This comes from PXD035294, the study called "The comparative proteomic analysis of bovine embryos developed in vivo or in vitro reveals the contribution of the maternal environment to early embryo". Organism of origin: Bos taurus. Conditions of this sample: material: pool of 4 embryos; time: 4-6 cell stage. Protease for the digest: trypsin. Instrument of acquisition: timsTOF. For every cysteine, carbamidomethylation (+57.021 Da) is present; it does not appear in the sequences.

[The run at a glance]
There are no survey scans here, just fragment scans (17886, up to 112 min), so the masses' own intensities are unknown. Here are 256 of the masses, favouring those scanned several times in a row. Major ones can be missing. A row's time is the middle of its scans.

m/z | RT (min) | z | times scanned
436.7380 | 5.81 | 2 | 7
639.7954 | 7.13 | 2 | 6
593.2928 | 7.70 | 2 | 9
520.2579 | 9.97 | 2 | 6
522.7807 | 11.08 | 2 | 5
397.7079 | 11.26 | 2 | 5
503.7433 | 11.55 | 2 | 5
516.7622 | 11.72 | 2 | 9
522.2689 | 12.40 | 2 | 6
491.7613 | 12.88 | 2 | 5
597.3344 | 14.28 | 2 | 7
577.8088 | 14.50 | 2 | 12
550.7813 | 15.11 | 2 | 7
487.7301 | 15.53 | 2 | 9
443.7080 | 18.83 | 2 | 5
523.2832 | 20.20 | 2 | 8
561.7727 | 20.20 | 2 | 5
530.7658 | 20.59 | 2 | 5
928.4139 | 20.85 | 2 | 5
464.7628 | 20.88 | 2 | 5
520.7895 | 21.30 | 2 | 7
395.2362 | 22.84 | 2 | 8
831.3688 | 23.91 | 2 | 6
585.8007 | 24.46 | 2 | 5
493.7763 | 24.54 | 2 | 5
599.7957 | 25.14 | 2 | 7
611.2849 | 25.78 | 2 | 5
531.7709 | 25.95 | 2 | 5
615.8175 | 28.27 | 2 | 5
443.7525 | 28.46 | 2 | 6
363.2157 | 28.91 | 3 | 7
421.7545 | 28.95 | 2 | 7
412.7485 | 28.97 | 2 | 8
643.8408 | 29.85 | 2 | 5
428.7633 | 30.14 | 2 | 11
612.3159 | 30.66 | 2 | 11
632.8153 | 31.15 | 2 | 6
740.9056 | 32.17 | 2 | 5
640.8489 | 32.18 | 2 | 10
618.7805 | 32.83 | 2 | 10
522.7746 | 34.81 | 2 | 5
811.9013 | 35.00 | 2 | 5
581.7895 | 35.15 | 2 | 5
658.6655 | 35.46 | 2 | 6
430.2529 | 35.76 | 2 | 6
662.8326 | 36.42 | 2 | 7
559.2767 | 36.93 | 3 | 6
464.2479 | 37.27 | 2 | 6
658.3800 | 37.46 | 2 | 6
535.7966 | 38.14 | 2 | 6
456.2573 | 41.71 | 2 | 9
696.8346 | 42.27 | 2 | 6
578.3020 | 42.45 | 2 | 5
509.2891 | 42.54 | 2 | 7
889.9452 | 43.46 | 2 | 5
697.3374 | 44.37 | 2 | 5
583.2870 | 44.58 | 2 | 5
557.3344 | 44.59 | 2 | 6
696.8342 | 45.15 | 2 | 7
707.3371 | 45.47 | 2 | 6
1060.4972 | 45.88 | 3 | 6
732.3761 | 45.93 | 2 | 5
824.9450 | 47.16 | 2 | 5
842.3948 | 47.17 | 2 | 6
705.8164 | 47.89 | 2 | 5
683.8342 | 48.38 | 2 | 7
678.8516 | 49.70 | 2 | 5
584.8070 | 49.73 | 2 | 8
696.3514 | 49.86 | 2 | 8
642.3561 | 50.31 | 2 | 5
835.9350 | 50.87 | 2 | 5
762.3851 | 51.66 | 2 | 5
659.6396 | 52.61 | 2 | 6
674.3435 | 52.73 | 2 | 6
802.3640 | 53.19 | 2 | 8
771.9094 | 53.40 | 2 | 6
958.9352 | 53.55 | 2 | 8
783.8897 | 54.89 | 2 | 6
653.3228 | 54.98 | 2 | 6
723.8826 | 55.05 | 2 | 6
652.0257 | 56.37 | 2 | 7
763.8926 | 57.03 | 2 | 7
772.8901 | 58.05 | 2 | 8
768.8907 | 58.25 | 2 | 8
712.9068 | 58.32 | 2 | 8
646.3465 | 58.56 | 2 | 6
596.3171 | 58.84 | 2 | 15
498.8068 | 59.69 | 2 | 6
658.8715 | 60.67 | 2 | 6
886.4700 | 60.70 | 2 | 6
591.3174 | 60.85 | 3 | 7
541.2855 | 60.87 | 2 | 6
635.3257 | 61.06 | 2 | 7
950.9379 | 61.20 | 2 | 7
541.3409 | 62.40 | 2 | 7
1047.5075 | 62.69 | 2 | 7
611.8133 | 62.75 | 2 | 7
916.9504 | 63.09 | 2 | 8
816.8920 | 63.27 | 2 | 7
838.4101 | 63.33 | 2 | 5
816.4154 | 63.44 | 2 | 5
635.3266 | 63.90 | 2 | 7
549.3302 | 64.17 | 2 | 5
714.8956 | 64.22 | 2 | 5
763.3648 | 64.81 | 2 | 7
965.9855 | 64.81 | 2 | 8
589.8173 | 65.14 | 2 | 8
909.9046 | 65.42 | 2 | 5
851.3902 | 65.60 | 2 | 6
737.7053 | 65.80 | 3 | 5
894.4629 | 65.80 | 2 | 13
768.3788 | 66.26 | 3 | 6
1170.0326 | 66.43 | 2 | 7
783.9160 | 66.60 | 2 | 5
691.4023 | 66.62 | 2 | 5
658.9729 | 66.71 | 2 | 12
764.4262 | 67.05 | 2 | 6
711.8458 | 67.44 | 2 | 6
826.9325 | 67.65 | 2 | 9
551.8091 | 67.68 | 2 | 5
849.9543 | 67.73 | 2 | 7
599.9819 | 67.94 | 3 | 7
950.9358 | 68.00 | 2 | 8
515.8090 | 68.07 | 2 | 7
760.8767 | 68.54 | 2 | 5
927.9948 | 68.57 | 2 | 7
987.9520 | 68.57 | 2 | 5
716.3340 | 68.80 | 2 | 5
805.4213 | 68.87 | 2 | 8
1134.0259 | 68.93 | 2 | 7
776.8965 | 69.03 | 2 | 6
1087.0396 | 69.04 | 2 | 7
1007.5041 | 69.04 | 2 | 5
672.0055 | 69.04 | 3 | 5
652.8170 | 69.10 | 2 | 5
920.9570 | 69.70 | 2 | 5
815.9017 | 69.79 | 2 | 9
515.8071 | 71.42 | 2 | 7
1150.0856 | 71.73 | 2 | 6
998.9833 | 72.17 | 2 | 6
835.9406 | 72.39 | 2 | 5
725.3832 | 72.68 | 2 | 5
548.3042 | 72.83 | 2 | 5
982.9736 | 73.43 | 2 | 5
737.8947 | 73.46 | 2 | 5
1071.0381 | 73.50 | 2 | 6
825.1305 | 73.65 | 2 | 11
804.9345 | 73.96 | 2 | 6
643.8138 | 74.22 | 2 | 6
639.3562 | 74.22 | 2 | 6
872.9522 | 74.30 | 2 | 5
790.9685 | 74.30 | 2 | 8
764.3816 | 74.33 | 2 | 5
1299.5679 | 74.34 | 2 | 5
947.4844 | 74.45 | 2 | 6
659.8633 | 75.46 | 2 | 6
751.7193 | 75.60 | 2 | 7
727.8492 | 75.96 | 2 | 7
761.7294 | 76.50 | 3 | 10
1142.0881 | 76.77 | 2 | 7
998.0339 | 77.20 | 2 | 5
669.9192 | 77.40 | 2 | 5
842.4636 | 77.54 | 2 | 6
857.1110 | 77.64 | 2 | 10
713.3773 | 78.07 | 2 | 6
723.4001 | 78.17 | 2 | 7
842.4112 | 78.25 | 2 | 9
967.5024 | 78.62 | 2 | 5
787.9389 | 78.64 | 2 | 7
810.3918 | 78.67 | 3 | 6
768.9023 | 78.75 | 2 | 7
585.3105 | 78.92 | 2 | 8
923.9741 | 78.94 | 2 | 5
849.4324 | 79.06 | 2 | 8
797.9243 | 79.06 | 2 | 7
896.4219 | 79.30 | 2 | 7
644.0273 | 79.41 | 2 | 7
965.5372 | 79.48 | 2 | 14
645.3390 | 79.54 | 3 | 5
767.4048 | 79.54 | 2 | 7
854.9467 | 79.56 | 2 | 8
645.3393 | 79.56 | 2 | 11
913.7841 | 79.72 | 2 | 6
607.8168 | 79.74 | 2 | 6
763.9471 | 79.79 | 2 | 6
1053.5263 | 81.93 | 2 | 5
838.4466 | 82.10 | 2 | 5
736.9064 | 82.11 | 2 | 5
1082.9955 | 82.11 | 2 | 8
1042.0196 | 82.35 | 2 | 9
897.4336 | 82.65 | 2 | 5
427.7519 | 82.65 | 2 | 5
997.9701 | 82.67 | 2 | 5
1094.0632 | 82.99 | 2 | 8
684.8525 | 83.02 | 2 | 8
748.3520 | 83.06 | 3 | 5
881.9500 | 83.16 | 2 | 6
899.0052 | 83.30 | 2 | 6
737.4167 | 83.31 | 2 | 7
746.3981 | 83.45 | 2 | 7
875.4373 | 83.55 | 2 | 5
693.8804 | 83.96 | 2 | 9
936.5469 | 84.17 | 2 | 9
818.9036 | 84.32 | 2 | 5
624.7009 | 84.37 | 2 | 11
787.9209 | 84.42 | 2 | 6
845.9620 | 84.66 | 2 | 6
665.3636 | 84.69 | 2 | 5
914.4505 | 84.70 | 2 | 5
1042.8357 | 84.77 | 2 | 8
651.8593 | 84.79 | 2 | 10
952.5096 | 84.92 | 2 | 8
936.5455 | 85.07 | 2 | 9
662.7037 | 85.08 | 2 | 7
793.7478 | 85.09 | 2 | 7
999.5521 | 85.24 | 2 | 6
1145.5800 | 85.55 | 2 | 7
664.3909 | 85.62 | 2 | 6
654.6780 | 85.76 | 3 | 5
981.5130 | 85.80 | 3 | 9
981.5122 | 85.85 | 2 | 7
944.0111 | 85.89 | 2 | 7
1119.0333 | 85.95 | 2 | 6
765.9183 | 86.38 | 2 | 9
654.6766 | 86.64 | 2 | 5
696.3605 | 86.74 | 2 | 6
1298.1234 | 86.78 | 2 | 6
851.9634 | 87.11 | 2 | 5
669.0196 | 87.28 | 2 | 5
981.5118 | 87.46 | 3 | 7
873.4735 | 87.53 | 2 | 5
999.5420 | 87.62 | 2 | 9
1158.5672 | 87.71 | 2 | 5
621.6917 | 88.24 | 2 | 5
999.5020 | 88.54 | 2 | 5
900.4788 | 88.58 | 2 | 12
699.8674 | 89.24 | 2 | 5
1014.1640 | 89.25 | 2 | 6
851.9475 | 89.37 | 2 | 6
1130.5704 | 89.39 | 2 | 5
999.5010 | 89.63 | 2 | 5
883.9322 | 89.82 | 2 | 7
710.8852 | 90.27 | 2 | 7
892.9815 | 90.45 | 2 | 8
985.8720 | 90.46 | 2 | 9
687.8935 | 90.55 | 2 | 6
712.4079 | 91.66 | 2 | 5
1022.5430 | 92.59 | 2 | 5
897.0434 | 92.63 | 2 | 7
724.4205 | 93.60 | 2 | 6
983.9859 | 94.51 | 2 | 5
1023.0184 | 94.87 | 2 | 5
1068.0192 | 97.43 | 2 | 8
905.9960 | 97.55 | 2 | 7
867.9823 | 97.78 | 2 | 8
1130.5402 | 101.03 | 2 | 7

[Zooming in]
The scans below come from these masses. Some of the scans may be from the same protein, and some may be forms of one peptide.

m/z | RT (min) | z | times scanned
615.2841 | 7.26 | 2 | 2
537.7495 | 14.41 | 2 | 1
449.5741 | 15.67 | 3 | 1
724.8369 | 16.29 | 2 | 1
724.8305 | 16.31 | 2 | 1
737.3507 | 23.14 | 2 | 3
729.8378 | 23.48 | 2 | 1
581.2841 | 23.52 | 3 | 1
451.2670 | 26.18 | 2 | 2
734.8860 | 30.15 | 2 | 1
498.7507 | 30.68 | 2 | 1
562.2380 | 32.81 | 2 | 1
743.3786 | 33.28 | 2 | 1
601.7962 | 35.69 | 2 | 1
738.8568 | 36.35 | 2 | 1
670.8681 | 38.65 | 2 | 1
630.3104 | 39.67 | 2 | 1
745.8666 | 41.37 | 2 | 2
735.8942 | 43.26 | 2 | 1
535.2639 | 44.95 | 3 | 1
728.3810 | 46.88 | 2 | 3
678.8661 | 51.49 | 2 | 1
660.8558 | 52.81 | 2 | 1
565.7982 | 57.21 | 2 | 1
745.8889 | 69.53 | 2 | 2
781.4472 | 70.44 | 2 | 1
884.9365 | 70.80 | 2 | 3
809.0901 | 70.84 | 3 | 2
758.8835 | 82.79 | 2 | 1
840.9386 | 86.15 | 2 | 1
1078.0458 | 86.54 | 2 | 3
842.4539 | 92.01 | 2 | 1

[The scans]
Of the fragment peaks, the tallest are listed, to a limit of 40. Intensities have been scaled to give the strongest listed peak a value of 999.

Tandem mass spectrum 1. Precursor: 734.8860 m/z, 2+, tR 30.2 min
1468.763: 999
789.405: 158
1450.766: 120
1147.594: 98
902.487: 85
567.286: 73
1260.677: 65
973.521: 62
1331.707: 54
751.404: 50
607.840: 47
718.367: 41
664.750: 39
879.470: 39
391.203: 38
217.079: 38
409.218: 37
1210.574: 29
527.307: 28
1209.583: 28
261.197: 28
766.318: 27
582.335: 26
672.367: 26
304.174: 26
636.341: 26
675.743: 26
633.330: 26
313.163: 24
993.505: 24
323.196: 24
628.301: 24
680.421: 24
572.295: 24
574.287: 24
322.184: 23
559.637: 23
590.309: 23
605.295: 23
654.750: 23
Matches:
1. HALSSALAQNTDLK	high, 99%
From: Oxysterol-binding protein (OSBPL3, F1MLJ5)
Ions assigned:
ion	m/z
b3-H2O	304.174
b3	322.184
b4-H2O	391.203
b4	409.218
b6	567.286
y5-H2O	572.295
y11 2+	574.287
y5	590.309
b12 2+	605.295
y6	718.367
b8	751.404
y7	789.405
b9	879.470
y8	902.487
y9	973.521
b10	993.505
y11	1147.594
b12	1209.583
y12	1260.677
y13	1331.707
precursor	1468.763

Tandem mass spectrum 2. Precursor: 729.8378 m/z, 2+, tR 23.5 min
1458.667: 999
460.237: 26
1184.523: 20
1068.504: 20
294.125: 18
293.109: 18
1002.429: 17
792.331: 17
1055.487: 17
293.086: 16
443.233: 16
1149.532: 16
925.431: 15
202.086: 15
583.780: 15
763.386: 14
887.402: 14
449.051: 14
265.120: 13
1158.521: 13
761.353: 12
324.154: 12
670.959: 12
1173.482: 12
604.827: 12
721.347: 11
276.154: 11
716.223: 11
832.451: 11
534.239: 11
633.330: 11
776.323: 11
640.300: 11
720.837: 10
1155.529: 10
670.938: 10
Matches:
1. YEVFRTEEEEK	fairly high, 90%
From: Ubiquitin carboxyl-terminal hydrolase isozyme L3 (UCHL3, Q2TBG8)
Ions assigned:
ion	m/z
a2	265.120
y2	276.154
b2	293.109
y4	534.239
y9 2+	583.780
precursor-H2O 2+	720.837
b7	925.431
y9-NH3	1149.532
precursor	1458.667

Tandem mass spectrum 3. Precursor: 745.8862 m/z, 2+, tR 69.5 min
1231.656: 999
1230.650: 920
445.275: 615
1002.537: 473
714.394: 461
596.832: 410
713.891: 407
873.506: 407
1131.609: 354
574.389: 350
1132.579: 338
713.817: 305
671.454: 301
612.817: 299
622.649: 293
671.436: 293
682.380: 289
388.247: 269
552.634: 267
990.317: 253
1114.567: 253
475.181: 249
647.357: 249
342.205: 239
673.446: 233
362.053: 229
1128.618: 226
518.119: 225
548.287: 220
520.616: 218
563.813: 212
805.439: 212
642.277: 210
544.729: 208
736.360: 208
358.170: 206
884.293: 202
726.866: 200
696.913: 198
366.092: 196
Matches:
1. LM(ox)VEESDLLGQLK	high, 99%
From: Gamma-tubulin complex component (TUBGCP4, F6QIZ6)
Ions assigned:
ion	m/z
y3	388.247
y4	445.275
y6	671.436
precursor-CH4SO 2+	713.891
precursor-CH4SO 2+ iso1	714.394
y8	873.506
y9	1002.537
y10-NH3	1114.567
y10	1131.609
y11	1230.650
y11 iso1	1231.656

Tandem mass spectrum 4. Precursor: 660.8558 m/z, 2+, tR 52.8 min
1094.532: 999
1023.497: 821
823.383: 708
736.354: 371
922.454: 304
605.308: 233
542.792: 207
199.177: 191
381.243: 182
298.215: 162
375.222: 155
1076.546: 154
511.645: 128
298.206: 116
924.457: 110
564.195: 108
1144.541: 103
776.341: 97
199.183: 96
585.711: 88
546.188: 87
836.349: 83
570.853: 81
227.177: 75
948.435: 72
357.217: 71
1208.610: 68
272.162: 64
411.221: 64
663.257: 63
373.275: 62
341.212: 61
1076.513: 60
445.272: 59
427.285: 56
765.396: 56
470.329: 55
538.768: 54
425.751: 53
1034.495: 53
Matches:
1. IIATVSMTEDIK	high, 99%
From: Eukaryotic translation initiation factor 4 gamma 1 (EIF4G1, F1MX04)
Ions assigned:
ion	m/z
a2	199.183
b2	227.177
b3	298.215
y3-H2O	357.217
y3	375.222
b4-H2O	381.243
y10-H2O 2+	538.768
y5	605.308
y6	736.354
y7	823.383
y8	922.454
y9	1023.497
y10-H2O	1076.513
y10	1094.532

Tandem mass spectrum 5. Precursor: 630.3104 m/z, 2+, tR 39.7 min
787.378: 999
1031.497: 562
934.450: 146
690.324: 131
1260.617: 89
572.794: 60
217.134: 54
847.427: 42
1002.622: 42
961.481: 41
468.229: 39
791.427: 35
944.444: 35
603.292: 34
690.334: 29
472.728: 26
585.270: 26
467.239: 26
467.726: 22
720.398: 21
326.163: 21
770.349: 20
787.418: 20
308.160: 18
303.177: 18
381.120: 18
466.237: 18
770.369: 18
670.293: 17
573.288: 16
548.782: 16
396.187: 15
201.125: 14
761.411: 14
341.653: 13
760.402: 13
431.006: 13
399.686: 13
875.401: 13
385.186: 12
Matches:
1. DLPFPSHYQR	high, 99%
From: Zona pellucida sperm-binding protein 4 (ZP4, Q9BH11)
Ions assigned:
ion	m/z
y2	303.177
b3-H2O	308.160
y6-H2O 2+	385.186
y3	466.237
y7 2+	467.726
y9 2+	572.794
y4	603.292
y5	690.324
y6-NH3	770.349
y6	787.378
y7	934.450
y8	1031.497

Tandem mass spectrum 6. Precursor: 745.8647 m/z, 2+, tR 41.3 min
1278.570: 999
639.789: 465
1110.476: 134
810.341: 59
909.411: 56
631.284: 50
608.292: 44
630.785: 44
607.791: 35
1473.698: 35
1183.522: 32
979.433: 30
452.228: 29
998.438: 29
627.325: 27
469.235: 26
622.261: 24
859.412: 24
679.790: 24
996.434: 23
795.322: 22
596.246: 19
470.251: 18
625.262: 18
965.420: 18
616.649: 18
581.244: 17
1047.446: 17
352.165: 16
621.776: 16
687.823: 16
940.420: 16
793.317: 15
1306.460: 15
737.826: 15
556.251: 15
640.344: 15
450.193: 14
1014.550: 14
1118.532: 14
Matches:
1. VLPANSVWM(ox)ENSK	fairly high, 90%
From: Acyl-coenzyme A thioesterase 9, mitochondrial (ACOT9, Q3SWX2)
Ions assigned:
ion	m/z
internal-PANSV	469.235
y11-CH4SO 2+	607.791
y11-CH4SO 2+ iso1	608.292
y11-H2O 2+	630.785
y11-NH3 2+	631.284
y11 2+	639.789
y12-NH3 2+	687.823
y6-NH3	793.317
y6	810.341
y7	909.411
y8	996.434
y9	1110.476
y11	1278.570

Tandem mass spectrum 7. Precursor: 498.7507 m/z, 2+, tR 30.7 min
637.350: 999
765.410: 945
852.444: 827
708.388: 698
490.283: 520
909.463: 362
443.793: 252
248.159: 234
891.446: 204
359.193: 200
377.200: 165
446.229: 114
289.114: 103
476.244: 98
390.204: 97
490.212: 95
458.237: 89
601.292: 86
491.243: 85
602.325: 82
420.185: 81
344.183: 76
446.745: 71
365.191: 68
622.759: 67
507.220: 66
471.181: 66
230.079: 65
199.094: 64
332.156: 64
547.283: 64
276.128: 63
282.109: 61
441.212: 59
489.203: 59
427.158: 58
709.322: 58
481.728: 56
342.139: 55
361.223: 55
Matches:
1. SGSGAFIETK	high, 99%
From: Zona pellucida sperm-binding protein 4 (ZP4, Q9BH11)
Ions assigned:
ion	m/z
y2	248.159
b4	289.114
b5-H2O	342.139
y3-H2O	359.193
y3	377.200
y9-H2O 2+	446.229
b6-H2O	489.203
y4	490.283
b6	507.220
y5	637.350
y6	708.388
y7	765.410
y8	852.444
y9-H2O	891.446
y9	909.463

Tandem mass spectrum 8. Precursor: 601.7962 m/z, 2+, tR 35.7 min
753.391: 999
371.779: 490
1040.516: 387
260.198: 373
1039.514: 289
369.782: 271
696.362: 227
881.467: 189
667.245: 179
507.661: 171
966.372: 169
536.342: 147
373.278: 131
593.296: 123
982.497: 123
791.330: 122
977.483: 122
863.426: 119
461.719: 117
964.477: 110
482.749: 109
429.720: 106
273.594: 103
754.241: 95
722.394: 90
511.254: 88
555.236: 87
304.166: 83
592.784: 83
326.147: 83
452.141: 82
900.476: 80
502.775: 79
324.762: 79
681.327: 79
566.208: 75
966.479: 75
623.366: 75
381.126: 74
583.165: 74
Matches:
1. YGTQGCYLLK	high, 99%
From: Trafficking protein particle complex subunit 8 (TRAPPC8, A0A3Q1N5L8)
Ions assigned:
ion	m/z
y2	260.198
y3	373.278
y8-H2O 2+	482.749
y9-H2O 2+	511.254
y4	536.342
precursor-H2O 2+	592.784
b6	667.245
y5	696.362
y6	753.391
y8-H2O	964.477
y8	982.497
y9	1039.514

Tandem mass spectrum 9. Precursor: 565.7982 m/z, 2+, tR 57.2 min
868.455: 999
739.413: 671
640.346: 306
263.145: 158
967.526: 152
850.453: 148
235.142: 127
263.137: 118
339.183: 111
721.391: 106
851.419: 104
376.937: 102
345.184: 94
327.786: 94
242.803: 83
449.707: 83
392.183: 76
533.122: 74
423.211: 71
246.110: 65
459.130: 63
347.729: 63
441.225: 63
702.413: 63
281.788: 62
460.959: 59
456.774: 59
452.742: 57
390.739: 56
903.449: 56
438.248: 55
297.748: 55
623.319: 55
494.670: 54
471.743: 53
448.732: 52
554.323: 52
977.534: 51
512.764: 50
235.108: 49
Matches:
1. YVEVSIHQR	high, 99%
From: Zona pellucida sperm-binding protein 4 (ZP4, Q9BH11)
Ions assigned:
ion	m/z
a2	235.142
b2	263.137
b3	392.183
y3-NH3	423.211
y5-NH3	623.319
y5	640.346
y6	739.413
y7-H2O	850.453
y7-NH3	851.419
y7	868.455
y8	967.526

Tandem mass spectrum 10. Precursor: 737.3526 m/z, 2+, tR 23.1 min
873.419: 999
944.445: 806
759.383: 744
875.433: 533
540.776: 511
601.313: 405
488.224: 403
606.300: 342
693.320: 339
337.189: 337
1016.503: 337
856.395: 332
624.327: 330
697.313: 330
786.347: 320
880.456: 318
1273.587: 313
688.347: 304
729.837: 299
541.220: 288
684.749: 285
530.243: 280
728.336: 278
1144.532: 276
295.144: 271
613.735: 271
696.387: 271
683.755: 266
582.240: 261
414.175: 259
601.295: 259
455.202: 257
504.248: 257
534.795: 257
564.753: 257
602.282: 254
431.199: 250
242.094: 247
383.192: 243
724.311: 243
Matches:
1. SLEEAANASLGHM(ox)K	high, 99%
From: Isoaspartyl peptidase/L-asparaginase (ASRGL1, Q32LE5)
Ions assigned:
ion	m/z
y3-NH3	414.175
y3	431.199
internal-LGHM(ox)	455.202
y4	488.224
b5	530.243
y5	601.313
y6	688.347
b7-H2O	697.313
precursor-H2O 2+	728.336
y7	759.383
b8	786.347
y8-NH3	856.395
y8	873.419
y9-CH4SO	880.456
y9	944.445
y11	1144.532
y12	1273.587

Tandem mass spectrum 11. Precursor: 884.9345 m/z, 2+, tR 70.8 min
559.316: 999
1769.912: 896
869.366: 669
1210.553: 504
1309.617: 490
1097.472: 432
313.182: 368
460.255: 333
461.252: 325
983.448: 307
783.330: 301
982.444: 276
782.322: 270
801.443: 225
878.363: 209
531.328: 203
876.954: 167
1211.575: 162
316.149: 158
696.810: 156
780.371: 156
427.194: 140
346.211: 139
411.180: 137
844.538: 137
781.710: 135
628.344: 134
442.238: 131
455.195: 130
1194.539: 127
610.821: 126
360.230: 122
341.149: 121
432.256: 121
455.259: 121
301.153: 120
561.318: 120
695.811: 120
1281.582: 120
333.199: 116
Matches:
1. NVVFVIDISSSM(ox)EGQK	fairly high, 90%
From: Inter-alpha-trypsin inhibitor heavy chain H1 (ITIH1, Q0VCM5)
Ions assigned:
ion	m/z
b3	313.182
internal-DIS	316.149
internal-VVF	346.211
a4	432.256
b4-H2O	442.238
b4	460.255
a5	531.328
b5	559.316
y7	782.322
y8	869.366
y9	982.444
y9 iso1	983.448
y10	1097.472
y11	1210.553
y12	1309.617

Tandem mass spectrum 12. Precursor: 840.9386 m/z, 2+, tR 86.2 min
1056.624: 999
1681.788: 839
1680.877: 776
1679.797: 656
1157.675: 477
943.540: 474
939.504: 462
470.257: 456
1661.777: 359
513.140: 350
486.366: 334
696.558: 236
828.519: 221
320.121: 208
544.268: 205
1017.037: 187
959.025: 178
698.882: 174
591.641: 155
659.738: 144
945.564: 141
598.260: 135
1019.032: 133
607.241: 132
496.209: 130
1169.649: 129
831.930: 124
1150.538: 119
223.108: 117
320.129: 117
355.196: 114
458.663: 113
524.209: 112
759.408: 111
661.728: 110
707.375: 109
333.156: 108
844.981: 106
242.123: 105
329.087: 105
Matches:
1. YSSWTLDNDILLIK	fairly high, 90%
From: Anionic trypsin (Q29463)
Ions assigned:
ion	m/z
a2	223.108
b3-H2O	320.121
y4	486.366
b4	524.209
b5-H2O	607.241
y12-NH3 2+	707.375
y13 2+	759.408
y7	828.519
precursor-H2O 2+	831.930
y8	943.540
y9	1056.624
y10	1157.675
precursor	1680.877

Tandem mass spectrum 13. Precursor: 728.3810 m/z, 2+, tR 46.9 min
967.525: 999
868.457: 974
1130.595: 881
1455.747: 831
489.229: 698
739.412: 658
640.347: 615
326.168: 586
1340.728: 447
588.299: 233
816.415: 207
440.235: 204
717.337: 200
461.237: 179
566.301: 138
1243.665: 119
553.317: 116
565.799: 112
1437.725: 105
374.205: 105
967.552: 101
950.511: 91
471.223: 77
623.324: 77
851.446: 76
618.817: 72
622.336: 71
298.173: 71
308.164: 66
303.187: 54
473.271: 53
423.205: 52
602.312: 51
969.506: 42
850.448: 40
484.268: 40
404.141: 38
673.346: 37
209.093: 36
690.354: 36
Relative to scan 9, the neutral mass is about 325.17 Da heavier. Recurring here: that scan's y5, y6, y7 and y8. Moved by the same mass: scan 9's b2 to 588.299 (b5 here), b3 to 717.337 (b6 here).
Matches:
1. DPIYVEVSIHQR	high, 99%
From: Zona pellucida sperm-binding protein 4 (ZP4, Q9BH11)
Ions assigned:
ion	m/z
a3	298.173
b3-H2O	308.164
b3	326.168
internal-PIY	374.205
y3-NH3	423.205
y3	440.235
a4	461.237
b4-H2O	471.223
internal-PIYV	473.271
y8 2+	484.268
b4	489.229
y4	553.317
y9 2+	565.799
y9 2+ iso1	566.301
b5	588.299
internal-PIYVE	602.312
y10 2+	622.336
y5-NH3	623.324
y5	640.347
b6	717.337
y6	739.412
b7	816.415
y7-H2O	850.448
y7-NH3	851.446
y7	868.457
y8-NH3	950.511
y8	967.525
y9	1130.595
y10	1243.665
y11	1340.728
precursor	1455.747

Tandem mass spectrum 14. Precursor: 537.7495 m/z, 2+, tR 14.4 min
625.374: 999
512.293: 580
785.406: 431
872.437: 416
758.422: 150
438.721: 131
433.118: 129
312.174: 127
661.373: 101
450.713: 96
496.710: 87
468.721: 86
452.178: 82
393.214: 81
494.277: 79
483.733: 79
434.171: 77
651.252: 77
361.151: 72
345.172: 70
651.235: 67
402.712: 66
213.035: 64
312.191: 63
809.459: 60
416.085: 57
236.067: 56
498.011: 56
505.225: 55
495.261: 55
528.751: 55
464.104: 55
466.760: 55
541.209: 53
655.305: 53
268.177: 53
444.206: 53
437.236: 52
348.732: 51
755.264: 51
Matches:
1. DSSCLSLHR	high, 99%
From: Pleckstrin homology and RhoGEF domain containing G1 (PLEKHG1, A0AAA9SF51)
Ions assigned:
ion	m/z
y2	312.174
internal-SCL	361.151
y6 2+	393.214
y4-H2O	494.277
y4-NH3	495.261
y4	512.293
precursor-H2O 2+	528.751
y5	625.374
y6	785.406
y7	872.437

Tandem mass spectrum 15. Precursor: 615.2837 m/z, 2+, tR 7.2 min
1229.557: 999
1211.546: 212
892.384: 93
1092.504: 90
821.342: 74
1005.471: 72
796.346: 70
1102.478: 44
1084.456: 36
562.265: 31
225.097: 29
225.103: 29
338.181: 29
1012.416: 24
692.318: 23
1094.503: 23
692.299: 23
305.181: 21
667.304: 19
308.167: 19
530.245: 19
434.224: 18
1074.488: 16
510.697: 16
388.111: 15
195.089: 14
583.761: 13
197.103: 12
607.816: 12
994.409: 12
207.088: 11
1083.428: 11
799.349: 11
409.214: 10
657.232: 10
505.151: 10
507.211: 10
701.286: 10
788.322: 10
Matches:
1. HSLAEEEESAK	high, 99%
From: Microtubule associated protein 1B (MAP1B, A0A3Q1MTY6)
Ions assigned:
ion	m/z
a2	197.103
b2-H2O	207.088
b2	225.097
y3	305.181
b3	338.181
b4	409.214
y4	434.224
b6	667.304
b7	796.346
y7	821.342
y8	892.384
b9-H2O	994.409
y9	1005.471
b9	1012.416
y10-H2O	1074.488
y10	1092.504
precursor	1229.557

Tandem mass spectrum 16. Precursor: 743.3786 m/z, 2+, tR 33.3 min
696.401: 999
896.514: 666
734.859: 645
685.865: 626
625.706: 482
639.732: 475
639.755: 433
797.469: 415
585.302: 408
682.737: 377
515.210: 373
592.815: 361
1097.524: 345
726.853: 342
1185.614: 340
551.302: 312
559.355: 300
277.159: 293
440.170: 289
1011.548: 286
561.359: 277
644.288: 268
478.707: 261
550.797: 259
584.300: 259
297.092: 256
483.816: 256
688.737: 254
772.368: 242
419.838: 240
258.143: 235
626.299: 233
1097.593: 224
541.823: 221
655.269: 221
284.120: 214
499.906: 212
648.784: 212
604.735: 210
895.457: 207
Matches:
1. DSVSSNTVHGLIEK	high, 99%
From: BRCA2 DNA repair associated (BRCA2, E1B8X8)
Ions assigned:
ion	m/z
y2-H2O	258.143
b3-H2O	284.120
y11-NH3 2+	584.300
y11 2+	592.815
y13 2+	685.865
y6	696.401
precursor-NH3 2+	734.859
y8	896.514
b11	1097.524
y10	1097.593

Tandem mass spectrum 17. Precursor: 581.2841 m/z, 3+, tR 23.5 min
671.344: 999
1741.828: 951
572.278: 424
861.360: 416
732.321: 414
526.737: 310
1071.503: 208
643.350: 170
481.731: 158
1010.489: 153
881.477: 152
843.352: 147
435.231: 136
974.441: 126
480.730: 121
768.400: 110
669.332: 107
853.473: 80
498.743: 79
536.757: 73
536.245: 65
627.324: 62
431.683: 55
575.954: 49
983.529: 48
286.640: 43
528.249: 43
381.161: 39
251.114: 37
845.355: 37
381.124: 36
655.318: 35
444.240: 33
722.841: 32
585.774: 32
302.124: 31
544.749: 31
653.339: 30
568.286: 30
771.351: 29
Matches:
1. TNRAEVPIECHYPR	high, 99%
From: Zona pellucida sperm-binding protein 3 (ZP3, P48830)
Ions assigned:
ion	m/z
b5 2+	286.640
y3	435.231
y8 2+	536.245
b5	572.278
b10 2+	585.774
a6	643.350
b6-H2O	653.339
b6	671.344
y5	732.321
b7	768.400
y6-H2O	843.352
y6	861.360
b8	881.477
y7	974.441
y8	1071.503
precursor	1741.828

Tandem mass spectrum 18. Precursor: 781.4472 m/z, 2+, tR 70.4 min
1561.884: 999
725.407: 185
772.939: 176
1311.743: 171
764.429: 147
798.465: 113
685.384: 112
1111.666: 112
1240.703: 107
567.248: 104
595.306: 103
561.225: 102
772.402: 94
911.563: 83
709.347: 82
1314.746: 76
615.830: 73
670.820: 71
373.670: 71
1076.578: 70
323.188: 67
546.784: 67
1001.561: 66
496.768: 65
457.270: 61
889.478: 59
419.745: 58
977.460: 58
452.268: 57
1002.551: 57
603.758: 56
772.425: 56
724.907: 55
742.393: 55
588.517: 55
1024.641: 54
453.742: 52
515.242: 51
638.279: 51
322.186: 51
Matches:
1. IHAESLLLDLPAAAK	high, 99%
From: Oxysterol-binding protein (OSBPL3, F1MLJ5)
Ions assigned:
ion	m/z
b3	322.186
y5	457.270
b9 2+	496.768
y7	685.384
y14 2+	724.907
b7	764.429
precursor-NH3 2+	772.939
y8	798.465
y9	911.563
y10	1024.641
y11	1111.666
y12	1240.703
y13	1311.743
precursor	1561.884

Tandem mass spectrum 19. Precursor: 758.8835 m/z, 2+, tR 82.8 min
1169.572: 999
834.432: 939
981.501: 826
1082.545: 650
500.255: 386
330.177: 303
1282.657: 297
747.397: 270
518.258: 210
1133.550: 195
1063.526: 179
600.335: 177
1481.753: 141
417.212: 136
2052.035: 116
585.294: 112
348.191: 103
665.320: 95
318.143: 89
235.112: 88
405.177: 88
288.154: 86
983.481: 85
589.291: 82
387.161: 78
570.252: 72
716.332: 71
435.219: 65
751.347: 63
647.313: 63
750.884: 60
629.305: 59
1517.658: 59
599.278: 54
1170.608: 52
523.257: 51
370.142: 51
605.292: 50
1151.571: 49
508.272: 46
Matches:
1. FSISTFSFVD(-h2o)SVAK	low, 60%
2. FSISTFSFVDS(-h2o)VAK	very low, 25%
3. something else	very low, 15%
From: Zona pellucida sperm-binding protein 4 (ZP4, Q9BH11)
Ions assigned (first sequence):
ion	m/z
b2	235.112
internal-SIS	288.154
b3-H2O	330.177
b3	348.191
b4-H2O	417.212
b4	435.219
b5-H2O	518.258
y11 2+	585.294
y6	600.335
b6-H2O	665.320
y7	747.397
y8	834.432
y9	981.501
y10	1082.545
y11-H2O	1151.571
y11	1169.572
y12	1282.657

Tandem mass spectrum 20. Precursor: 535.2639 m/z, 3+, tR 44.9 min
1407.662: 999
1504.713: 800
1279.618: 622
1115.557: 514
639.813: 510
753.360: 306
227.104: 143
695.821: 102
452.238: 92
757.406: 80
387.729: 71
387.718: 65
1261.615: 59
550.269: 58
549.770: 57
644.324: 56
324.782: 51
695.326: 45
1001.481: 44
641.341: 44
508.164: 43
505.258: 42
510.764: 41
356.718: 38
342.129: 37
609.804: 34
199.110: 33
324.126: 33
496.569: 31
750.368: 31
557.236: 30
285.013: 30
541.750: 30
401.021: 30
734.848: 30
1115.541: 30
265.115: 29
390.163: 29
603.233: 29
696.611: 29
Matches:
1. VPEYPDELRCGLR	high, 99%
From: Zona pellucida sperm-binding protein 4 (ZP4, Q9BH11)
Ions assigned:
ion	m/z
internal-PDE	342.129
y6 2+	387.718
internal-PEY	390.163
y7 2+	452.238
y4	505.258
b9-NH3 2+	541.750
y9-NH3 2+	549.770
b9 2+	550.269
y10 2+	639.813
y5-NH3	644.324
y11-H2O 2+	695.326
y11-NH3 2+	695.821
y6-NH3	757.406
y8-NH3	1001.481
y9	1115.557
y11	1407.662
y12	1504.713

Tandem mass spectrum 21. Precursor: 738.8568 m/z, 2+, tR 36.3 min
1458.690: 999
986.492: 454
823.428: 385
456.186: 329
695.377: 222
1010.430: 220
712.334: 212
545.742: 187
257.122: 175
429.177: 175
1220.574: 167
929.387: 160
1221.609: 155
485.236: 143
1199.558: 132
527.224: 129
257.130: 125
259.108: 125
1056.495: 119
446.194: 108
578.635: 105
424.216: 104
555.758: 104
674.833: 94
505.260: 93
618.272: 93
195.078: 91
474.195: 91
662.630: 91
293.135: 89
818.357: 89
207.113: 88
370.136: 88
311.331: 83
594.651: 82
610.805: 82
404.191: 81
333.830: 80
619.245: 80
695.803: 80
Matches:
1. QQFSYQYTVANK	high, 99%
From: Endoplasmic reticulum-Golgi intermediate compartment protein (ERGIC1, A0AAA9T3D4)
Ions assigned:
ion	m/z
b2	257.122
b3	404.191
b4-NH3	474.195
y8-NH3 2+	485.236
y10 2+	610.805
y11 2+	674.833
y6	695.377
y7	823.428
y8	986.492
y9-NH3	1056.495
b10-NH3	1199.558
y10	1220.574

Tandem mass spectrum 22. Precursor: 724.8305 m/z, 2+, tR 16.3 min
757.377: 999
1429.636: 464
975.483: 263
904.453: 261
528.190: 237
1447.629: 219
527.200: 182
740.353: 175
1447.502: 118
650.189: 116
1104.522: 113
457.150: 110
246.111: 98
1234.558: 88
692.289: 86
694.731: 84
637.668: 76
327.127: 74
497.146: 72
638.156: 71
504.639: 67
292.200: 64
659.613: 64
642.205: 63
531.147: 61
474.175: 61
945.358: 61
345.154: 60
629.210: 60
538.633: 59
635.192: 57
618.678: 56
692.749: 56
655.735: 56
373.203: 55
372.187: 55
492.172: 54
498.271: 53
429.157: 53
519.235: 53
Matches:
1. QSEEAFPQEQQK	fairly high, 90%
From: D-glucuronyl C5-epimerase (GLCE, O18756)
Ions assigned:
ion	m/z
b3-H2O	327.127
b4-NH3	457.150
b4	474.175
b5-H2O	527.200
b5-NH3	528.190
b6	692.289
y6-NH3	740.353
y6	757.377
y7	904.453
y8	975.483
y9	1104.522

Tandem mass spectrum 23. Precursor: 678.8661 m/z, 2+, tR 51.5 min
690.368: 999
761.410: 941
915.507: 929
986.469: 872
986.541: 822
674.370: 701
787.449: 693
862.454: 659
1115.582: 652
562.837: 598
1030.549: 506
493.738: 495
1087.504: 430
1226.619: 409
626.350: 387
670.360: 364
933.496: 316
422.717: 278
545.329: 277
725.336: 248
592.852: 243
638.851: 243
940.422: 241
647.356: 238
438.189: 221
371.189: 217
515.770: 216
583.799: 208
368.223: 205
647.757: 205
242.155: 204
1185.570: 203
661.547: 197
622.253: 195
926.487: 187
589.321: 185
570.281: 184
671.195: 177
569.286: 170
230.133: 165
Matches:
1. LQEAQLELADVK	high, 99%
From: Protein phosphatase 1 regulatory subunit (PPP1R12B, A0AAA9S2V4)
Ions assigned:
ion	m/z
b3	371.189
y5	545.329
b5	570.281
precursor-NH3 2+	670.360
y6	674.370
y7	787.449
y8	915.507
y9	986.541
y10	1115.582
y11-NH3	1226.619
Looks chimeric with: VIDPATATSVDLR (2+), giving y5 589.321, y6 690.368, y7 761.410, y8 862.454, y9 933.496, y10 1030.549

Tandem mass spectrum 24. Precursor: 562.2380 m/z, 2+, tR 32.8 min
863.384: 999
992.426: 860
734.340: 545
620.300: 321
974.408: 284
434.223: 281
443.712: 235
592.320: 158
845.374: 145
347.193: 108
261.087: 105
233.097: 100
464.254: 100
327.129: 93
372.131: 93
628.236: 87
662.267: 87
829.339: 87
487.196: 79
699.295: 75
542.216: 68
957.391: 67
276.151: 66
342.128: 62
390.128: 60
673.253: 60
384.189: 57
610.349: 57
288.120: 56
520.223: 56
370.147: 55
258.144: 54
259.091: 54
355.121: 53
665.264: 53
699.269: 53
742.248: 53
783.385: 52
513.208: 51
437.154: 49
Matches:
1. MEENWSAEK	high, 99%
From: Zona pellucida sperm-binding protein 3 (ZP3, P48830)
Ions assigned:
ion	m/z
a2	233.097
y2-H2O	258.144
internal-EE	259.091
b2	261.087
y2	276.151
y3	347.193
b3	390.128
y4	434.223
y5	620.300
y6	734.340
y7-H2O	845.374
y7	863.384
y8-H2O	974.408
y8	992.426

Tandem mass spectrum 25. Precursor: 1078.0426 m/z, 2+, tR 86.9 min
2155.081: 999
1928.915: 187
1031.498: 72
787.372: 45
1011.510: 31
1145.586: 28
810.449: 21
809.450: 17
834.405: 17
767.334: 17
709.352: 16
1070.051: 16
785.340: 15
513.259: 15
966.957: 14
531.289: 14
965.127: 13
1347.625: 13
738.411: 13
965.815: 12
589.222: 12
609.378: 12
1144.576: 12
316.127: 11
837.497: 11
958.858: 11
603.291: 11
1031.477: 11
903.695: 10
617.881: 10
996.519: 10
Compared with scan 5, this peptide measures about 895.46 Da heavier. The peaks in common include that scan's y4, y6 and y8.
Matches:
1. LIPVWEASDLPFPSHYQR	fairly high, 90%
From: Zona pellucida sperm-binding protein 4 (ZP4, Q9BH11)
Ions assigned:
ion	m/z
y4	603.291
b5	609.378
y12 2+	709.352
b6	738.411
y6	787.372
b7	809.450
b9	1011.510
y8	1031.498
y9	1144.576
y16	1928.915
precursor	2155.081

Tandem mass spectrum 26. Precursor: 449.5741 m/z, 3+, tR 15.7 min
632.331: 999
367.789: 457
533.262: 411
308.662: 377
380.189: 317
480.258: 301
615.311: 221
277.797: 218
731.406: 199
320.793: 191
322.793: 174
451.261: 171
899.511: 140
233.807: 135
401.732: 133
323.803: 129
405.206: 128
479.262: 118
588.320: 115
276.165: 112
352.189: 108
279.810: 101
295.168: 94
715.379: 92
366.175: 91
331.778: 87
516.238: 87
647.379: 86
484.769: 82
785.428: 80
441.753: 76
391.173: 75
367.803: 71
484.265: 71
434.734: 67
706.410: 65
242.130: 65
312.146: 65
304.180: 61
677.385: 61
Matches:
1. HIEVHVVQETR	high, 99%
From: C-Jun-amino-terminal kinase-interacting protein 4 (SPAG9, A0A3Q1NAH5)
Ions assigned:
ion	m/z
y2	276.165
b5 2+	308.662
a3	352.189
internal-EVH	366.175
b3	380.189
y3	405.206
y7 2+	434.734
a4	451.261
b4	479.262
y8 2+	484.265
y8 2+ iso1	484.769
y4-NH3	516.238
y4	533.262
y5-NH3	615.311
y5	632.331
b6	715.379
y6	731.406

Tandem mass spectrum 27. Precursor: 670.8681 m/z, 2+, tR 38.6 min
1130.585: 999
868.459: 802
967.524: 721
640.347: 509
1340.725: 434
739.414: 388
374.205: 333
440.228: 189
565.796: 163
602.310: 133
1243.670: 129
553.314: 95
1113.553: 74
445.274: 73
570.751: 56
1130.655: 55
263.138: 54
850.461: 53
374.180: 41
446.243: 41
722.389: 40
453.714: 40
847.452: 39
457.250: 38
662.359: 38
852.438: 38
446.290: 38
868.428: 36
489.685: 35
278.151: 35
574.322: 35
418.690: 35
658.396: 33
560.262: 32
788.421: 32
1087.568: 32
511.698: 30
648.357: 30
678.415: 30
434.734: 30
Against scan 13, the neutral mass is about 115.03 Da lighter. Shared peaks include scan 13's y4, y5, y6, y7, y8, y9, y9 2+ and y10. Shifted by that mass: scan 13's b4 to 374.205 (b3 here), b6 to 602.310 (b5 here).
Matches:
1. PIYVEVSIHQR	high, 99%
From: Zona pellucida sperm-binding protein 4 (ZP4, Q9BH11)
Ions assigned:
ion	m/z
internal-YV	263.138
b3	374.205
y7 2+	434.734
y3	440.228
y4	553.314
y9 2+	565.796
a5	574.322
b5	602.310
y5	640.347
precursor-NH3 2+	662.359
y6-NH3	722.389
y6	739.414
b7	788.421
y7	868.459
y8	967.524
y9-NH3	1113.553
y9	1130.585
y10	1243.670
precursor	1340.725

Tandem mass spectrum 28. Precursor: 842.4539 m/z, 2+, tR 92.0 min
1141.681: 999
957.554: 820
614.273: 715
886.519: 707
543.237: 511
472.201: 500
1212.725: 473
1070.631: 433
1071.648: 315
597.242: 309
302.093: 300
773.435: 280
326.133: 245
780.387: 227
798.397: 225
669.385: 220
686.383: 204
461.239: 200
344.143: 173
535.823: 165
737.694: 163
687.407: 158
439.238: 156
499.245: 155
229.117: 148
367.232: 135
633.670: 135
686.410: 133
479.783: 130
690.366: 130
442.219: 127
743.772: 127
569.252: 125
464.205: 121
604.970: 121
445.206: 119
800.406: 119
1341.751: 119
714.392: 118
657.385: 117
Matches:
1. DDLQAAIALSLLESPK	high, 99%
From: Ubiquitin carboxyl-terminal hydrolase 28 (USP28, A0A3Q1MAA7)
Ions assigned:
ion	m/z
internal-DL	229.117
b3-H2O	326.133
b3	344.143
b4	472.201
y10 2+	535.823
b5	543.237
b6-NH3	597.242
b6	614.273
y6	686.410
y7	773.435
b8-H2O	780.387
b8	798.397
y8	886.519
y9	957.554
y10	1070.631
y11	1141.681

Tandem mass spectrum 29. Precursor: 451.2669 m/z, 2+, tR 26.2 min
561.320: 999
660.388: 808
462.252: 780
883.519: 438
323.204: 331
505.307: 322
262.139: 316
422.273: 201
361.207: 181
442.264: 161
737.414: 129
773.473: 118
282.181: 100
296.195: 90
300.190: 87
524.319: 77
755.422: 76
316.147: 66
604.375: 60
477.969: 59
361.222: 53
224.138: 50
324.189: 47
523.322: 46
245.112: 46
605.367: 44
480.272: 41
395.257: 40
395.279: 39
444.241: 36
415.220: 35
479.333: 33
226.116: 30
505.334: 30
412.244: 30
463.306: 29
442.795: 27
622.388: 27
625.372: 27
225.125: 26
Matches:
1. QLVVTVDK	high, 99%
From: Zona pellucida sperm-binding protein 3 (ZP3, P48830)
Ions assigned:
ion	m/z
b2-H2O	224.138
b2-NH3	225.125
y2-NH3	245.112
y2	262.139
internal-VVT-H2O	282.181
internal-VVT	300.190
internal-TVD	316.147
b3-H2O	323.204
b3-NH3	324.189
y3	361.207
b4-H2O	422.273
precursor-H2O 2+	442.264
y4-H2O	444.241
y4	462.252
b5-H2O	523.322
y5	561.320
b6-H2O	622.388
y6	660.388
b7-H2O	737.414
b7	755.422
y7	773.473

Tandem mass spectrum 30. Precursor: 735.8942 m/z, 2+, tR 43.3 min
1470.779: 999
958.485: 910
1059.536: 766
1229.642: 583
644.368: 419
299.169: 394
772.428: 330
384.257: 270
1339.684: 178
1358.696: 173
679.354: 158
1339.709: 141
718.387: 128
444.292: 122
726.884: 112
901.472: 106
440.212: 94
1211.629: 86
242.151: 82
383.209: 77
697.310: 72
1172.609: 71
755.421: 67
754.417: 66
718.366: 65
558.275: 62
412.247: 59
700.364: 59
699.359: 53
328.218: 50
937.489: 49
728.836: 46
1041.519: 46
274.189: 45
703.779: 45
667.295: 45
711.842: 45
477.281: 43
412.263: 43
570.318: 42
Matches:
1. IQGLTGEQAEAVVR	high, 99%
From: Cytoplasmic dynein 1 heavy chain 1 (DYNC1H1, E1BDX8)
Ions assigned:
ion	m/z
b2	242.151
y2	274.189
b3	299.169
a4	384.257
b4	412.263
y4	444.292
b6	570.318
y6	644.368
y13 2+	679.354
b7	699.359
precursor-H2O 2+	726.884
y7-H2O	754.417
y7	772.428
y8	901.472
y9	958.485
y10-H2O	1041.519
y10	1059.536
y11	1172.609
y12-H2O	1211.629
y12	1229.642
y13-H2O	1339.684
precursor	1470.779

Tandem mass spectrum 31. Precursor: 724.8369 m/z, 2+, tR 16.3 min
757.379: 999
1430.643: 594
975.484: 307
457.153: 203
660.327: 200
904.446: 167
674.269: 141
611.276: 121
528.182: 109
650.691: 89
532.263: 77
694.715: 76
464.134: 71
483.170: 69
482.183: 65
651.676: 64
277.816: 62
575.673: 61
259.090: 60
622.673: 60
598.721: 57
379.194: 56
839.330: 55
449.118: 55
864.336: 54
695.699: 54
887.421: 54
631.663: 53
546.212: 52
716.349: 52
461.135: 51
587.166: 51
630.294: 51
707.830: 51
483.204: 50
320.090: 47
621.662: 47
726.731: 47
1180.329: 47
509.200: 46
The same precursor as scan 22 and at about the same time. Recurring here: scan 22's y6, y7 and y8.
Matches:
1. QSEEAFPQEQQK	fairly high, 90%
From: D-glucuronyl C5-epimerase (GLCE, O18756)
Ions assigned:
ion	m/z
internal-EE	259.090
y6 2+	379.194
b4-NH3	457.153
internal-PQEQQ	611.276
y5	660.327
b6-H2O	674.269
y6	757.379
y7-NH3	887.421
y7	904.446
y8	975.484

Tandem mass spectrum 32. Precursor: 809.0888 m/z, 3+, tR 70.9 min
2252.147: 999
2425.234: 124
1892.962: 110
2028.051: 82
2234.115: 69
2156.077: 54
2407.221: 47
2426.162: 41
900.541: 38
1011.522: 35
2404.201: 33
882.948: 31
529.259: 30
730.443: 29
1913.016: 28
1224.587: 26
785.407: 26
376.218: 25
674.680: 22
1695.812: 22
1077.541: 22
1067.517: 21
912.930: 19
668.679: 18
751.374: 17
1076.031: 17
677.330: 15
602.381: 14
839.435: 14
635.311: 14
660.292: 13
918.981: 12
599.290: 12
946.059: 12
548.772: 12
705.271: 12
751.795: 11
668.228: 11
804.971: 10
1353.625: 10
Matches:
1. ATPQDGLRLGEEEEGIQLLQTK	fairly high, 90%
From: Receptor for retinol uptake STRA6 (STRA6, Q0V8E7)
Ions assigned:
ion	m/z
y3	376.218
y5	602.381
y6	730.443
y14-NH3 2+	785.407
b8	839.435
y8	900.541
b16	1695.812
y17	1913.016
y18	2028.051
y19	2156.077
precursor	2425.234

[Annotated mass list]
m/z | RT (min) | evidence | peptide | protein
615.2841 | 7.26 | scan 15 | HSLAEEEESAK | MAP1B
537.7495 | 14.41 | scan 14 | DSSCLSLHR | PLEKHG1
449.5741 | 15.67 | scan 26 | HIEVHVVQETR | SPAG9
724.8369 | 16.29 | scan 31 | QSEEAFPQEQQK | GLCE
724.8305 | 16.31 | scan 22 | QSEEAFPQEQQK | GLCE
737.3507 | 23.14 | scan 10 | SLEEAANASLGHM(ox)K | ASRGL1
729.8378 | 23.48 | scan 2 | YEVFRTEEEEK | UCHL3
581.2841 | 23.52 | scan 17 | TNRAEVPIECHYPR | ZP3
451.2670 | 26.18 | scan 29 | QLVVTVDK | ZP3
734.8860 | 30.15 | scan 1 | HALSSALAQNTDLK | OSBPL3
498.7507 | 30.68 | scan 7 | SGSGAFIETK | ZP4
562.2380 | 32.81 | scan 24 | MEENWSAEK | ZP3
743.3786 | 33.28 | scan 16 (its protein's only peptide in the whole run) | DSVSSNTVHGLIEK | BRCA2 (rests on one peptide)
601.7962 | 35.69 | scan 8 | YGTQGCYLLK | TRAPPC8
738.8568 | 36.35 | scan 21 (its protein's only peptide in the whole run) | QQFSYQYTVANK | ERGIC1 (rests on one peptide)
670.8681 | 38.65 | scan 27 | PIYVEVSIHQR | ZP4
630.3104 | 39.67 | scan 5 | DLPFPSHYQR | ZP4
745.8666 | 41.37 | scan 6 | VLPANSVWM(ox)ENSK | ACOT9
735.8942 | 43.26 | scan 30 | IQGLTGEQAEAVVR | DYNC1H1
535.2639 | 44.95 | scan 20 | VPEYPDELRCGLR | ZP4
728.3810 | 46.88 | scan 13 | DPIYVEVSIHQR | ZP4
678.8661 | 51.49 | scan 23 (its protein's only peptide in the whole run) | LQEAQLELADVK | PPP1R12B (rests on one peptide)
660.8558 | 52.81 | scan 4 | IIATVSMTEDIK | EIF4G1
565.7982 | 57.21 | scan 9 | YVEVSIHQR | ZP4
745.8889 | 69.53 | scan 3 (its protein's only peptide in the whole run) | LM(ox)VEESDLLGQLK | TUBGCP4 (rests on one peptide)
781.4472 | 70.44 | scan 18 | IHAESLLLDLPAAAK | OSBPL3
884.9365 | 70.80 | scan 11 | NVVFVIDISSSM(ox)EGQK | ITIH1
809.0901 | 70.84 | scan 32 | ATPQDGLRLGEEEEGIQLLQTK | STRA6
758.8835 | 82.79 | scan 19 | FSISTFSFVD(-h2o)SVAK (site uncertain) | ZP4
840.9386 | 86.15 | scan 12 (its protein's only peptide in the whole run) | YSSWTLDNDILLIK | Anionic trypsin (Q29463) (rests on one peptide)
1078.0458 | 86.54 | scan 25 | LIPVWEASDLPFPSHYQR | ZP4
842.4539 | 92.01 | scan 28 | DDLQAAIALSLLESPK | USP28

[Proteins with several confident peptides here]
- Scans 1 and 18: 2 peptides of Oxysterol-binding protein (OSBPL3, F1MLJ5). These scans cover residues 382-395 and 401-415 of its 887 residues.
- Scans 5, 7, 9, 13, 19, 20, 25 and 27: 8 peptides of Zona pellucida sperm-binding protein 4 (ZP4, Q9BH11). These scans cover residues 26-38, 117-126, 344-355 and 399-430 of its 534 residues.
- Scans 17, 24 and 29: 3 peptides of Zona pellucida sperm-binding protein 3 (ZP3, P48830). These scans cover residues 49-56, 130-143 and 176-184 of its 421 residues.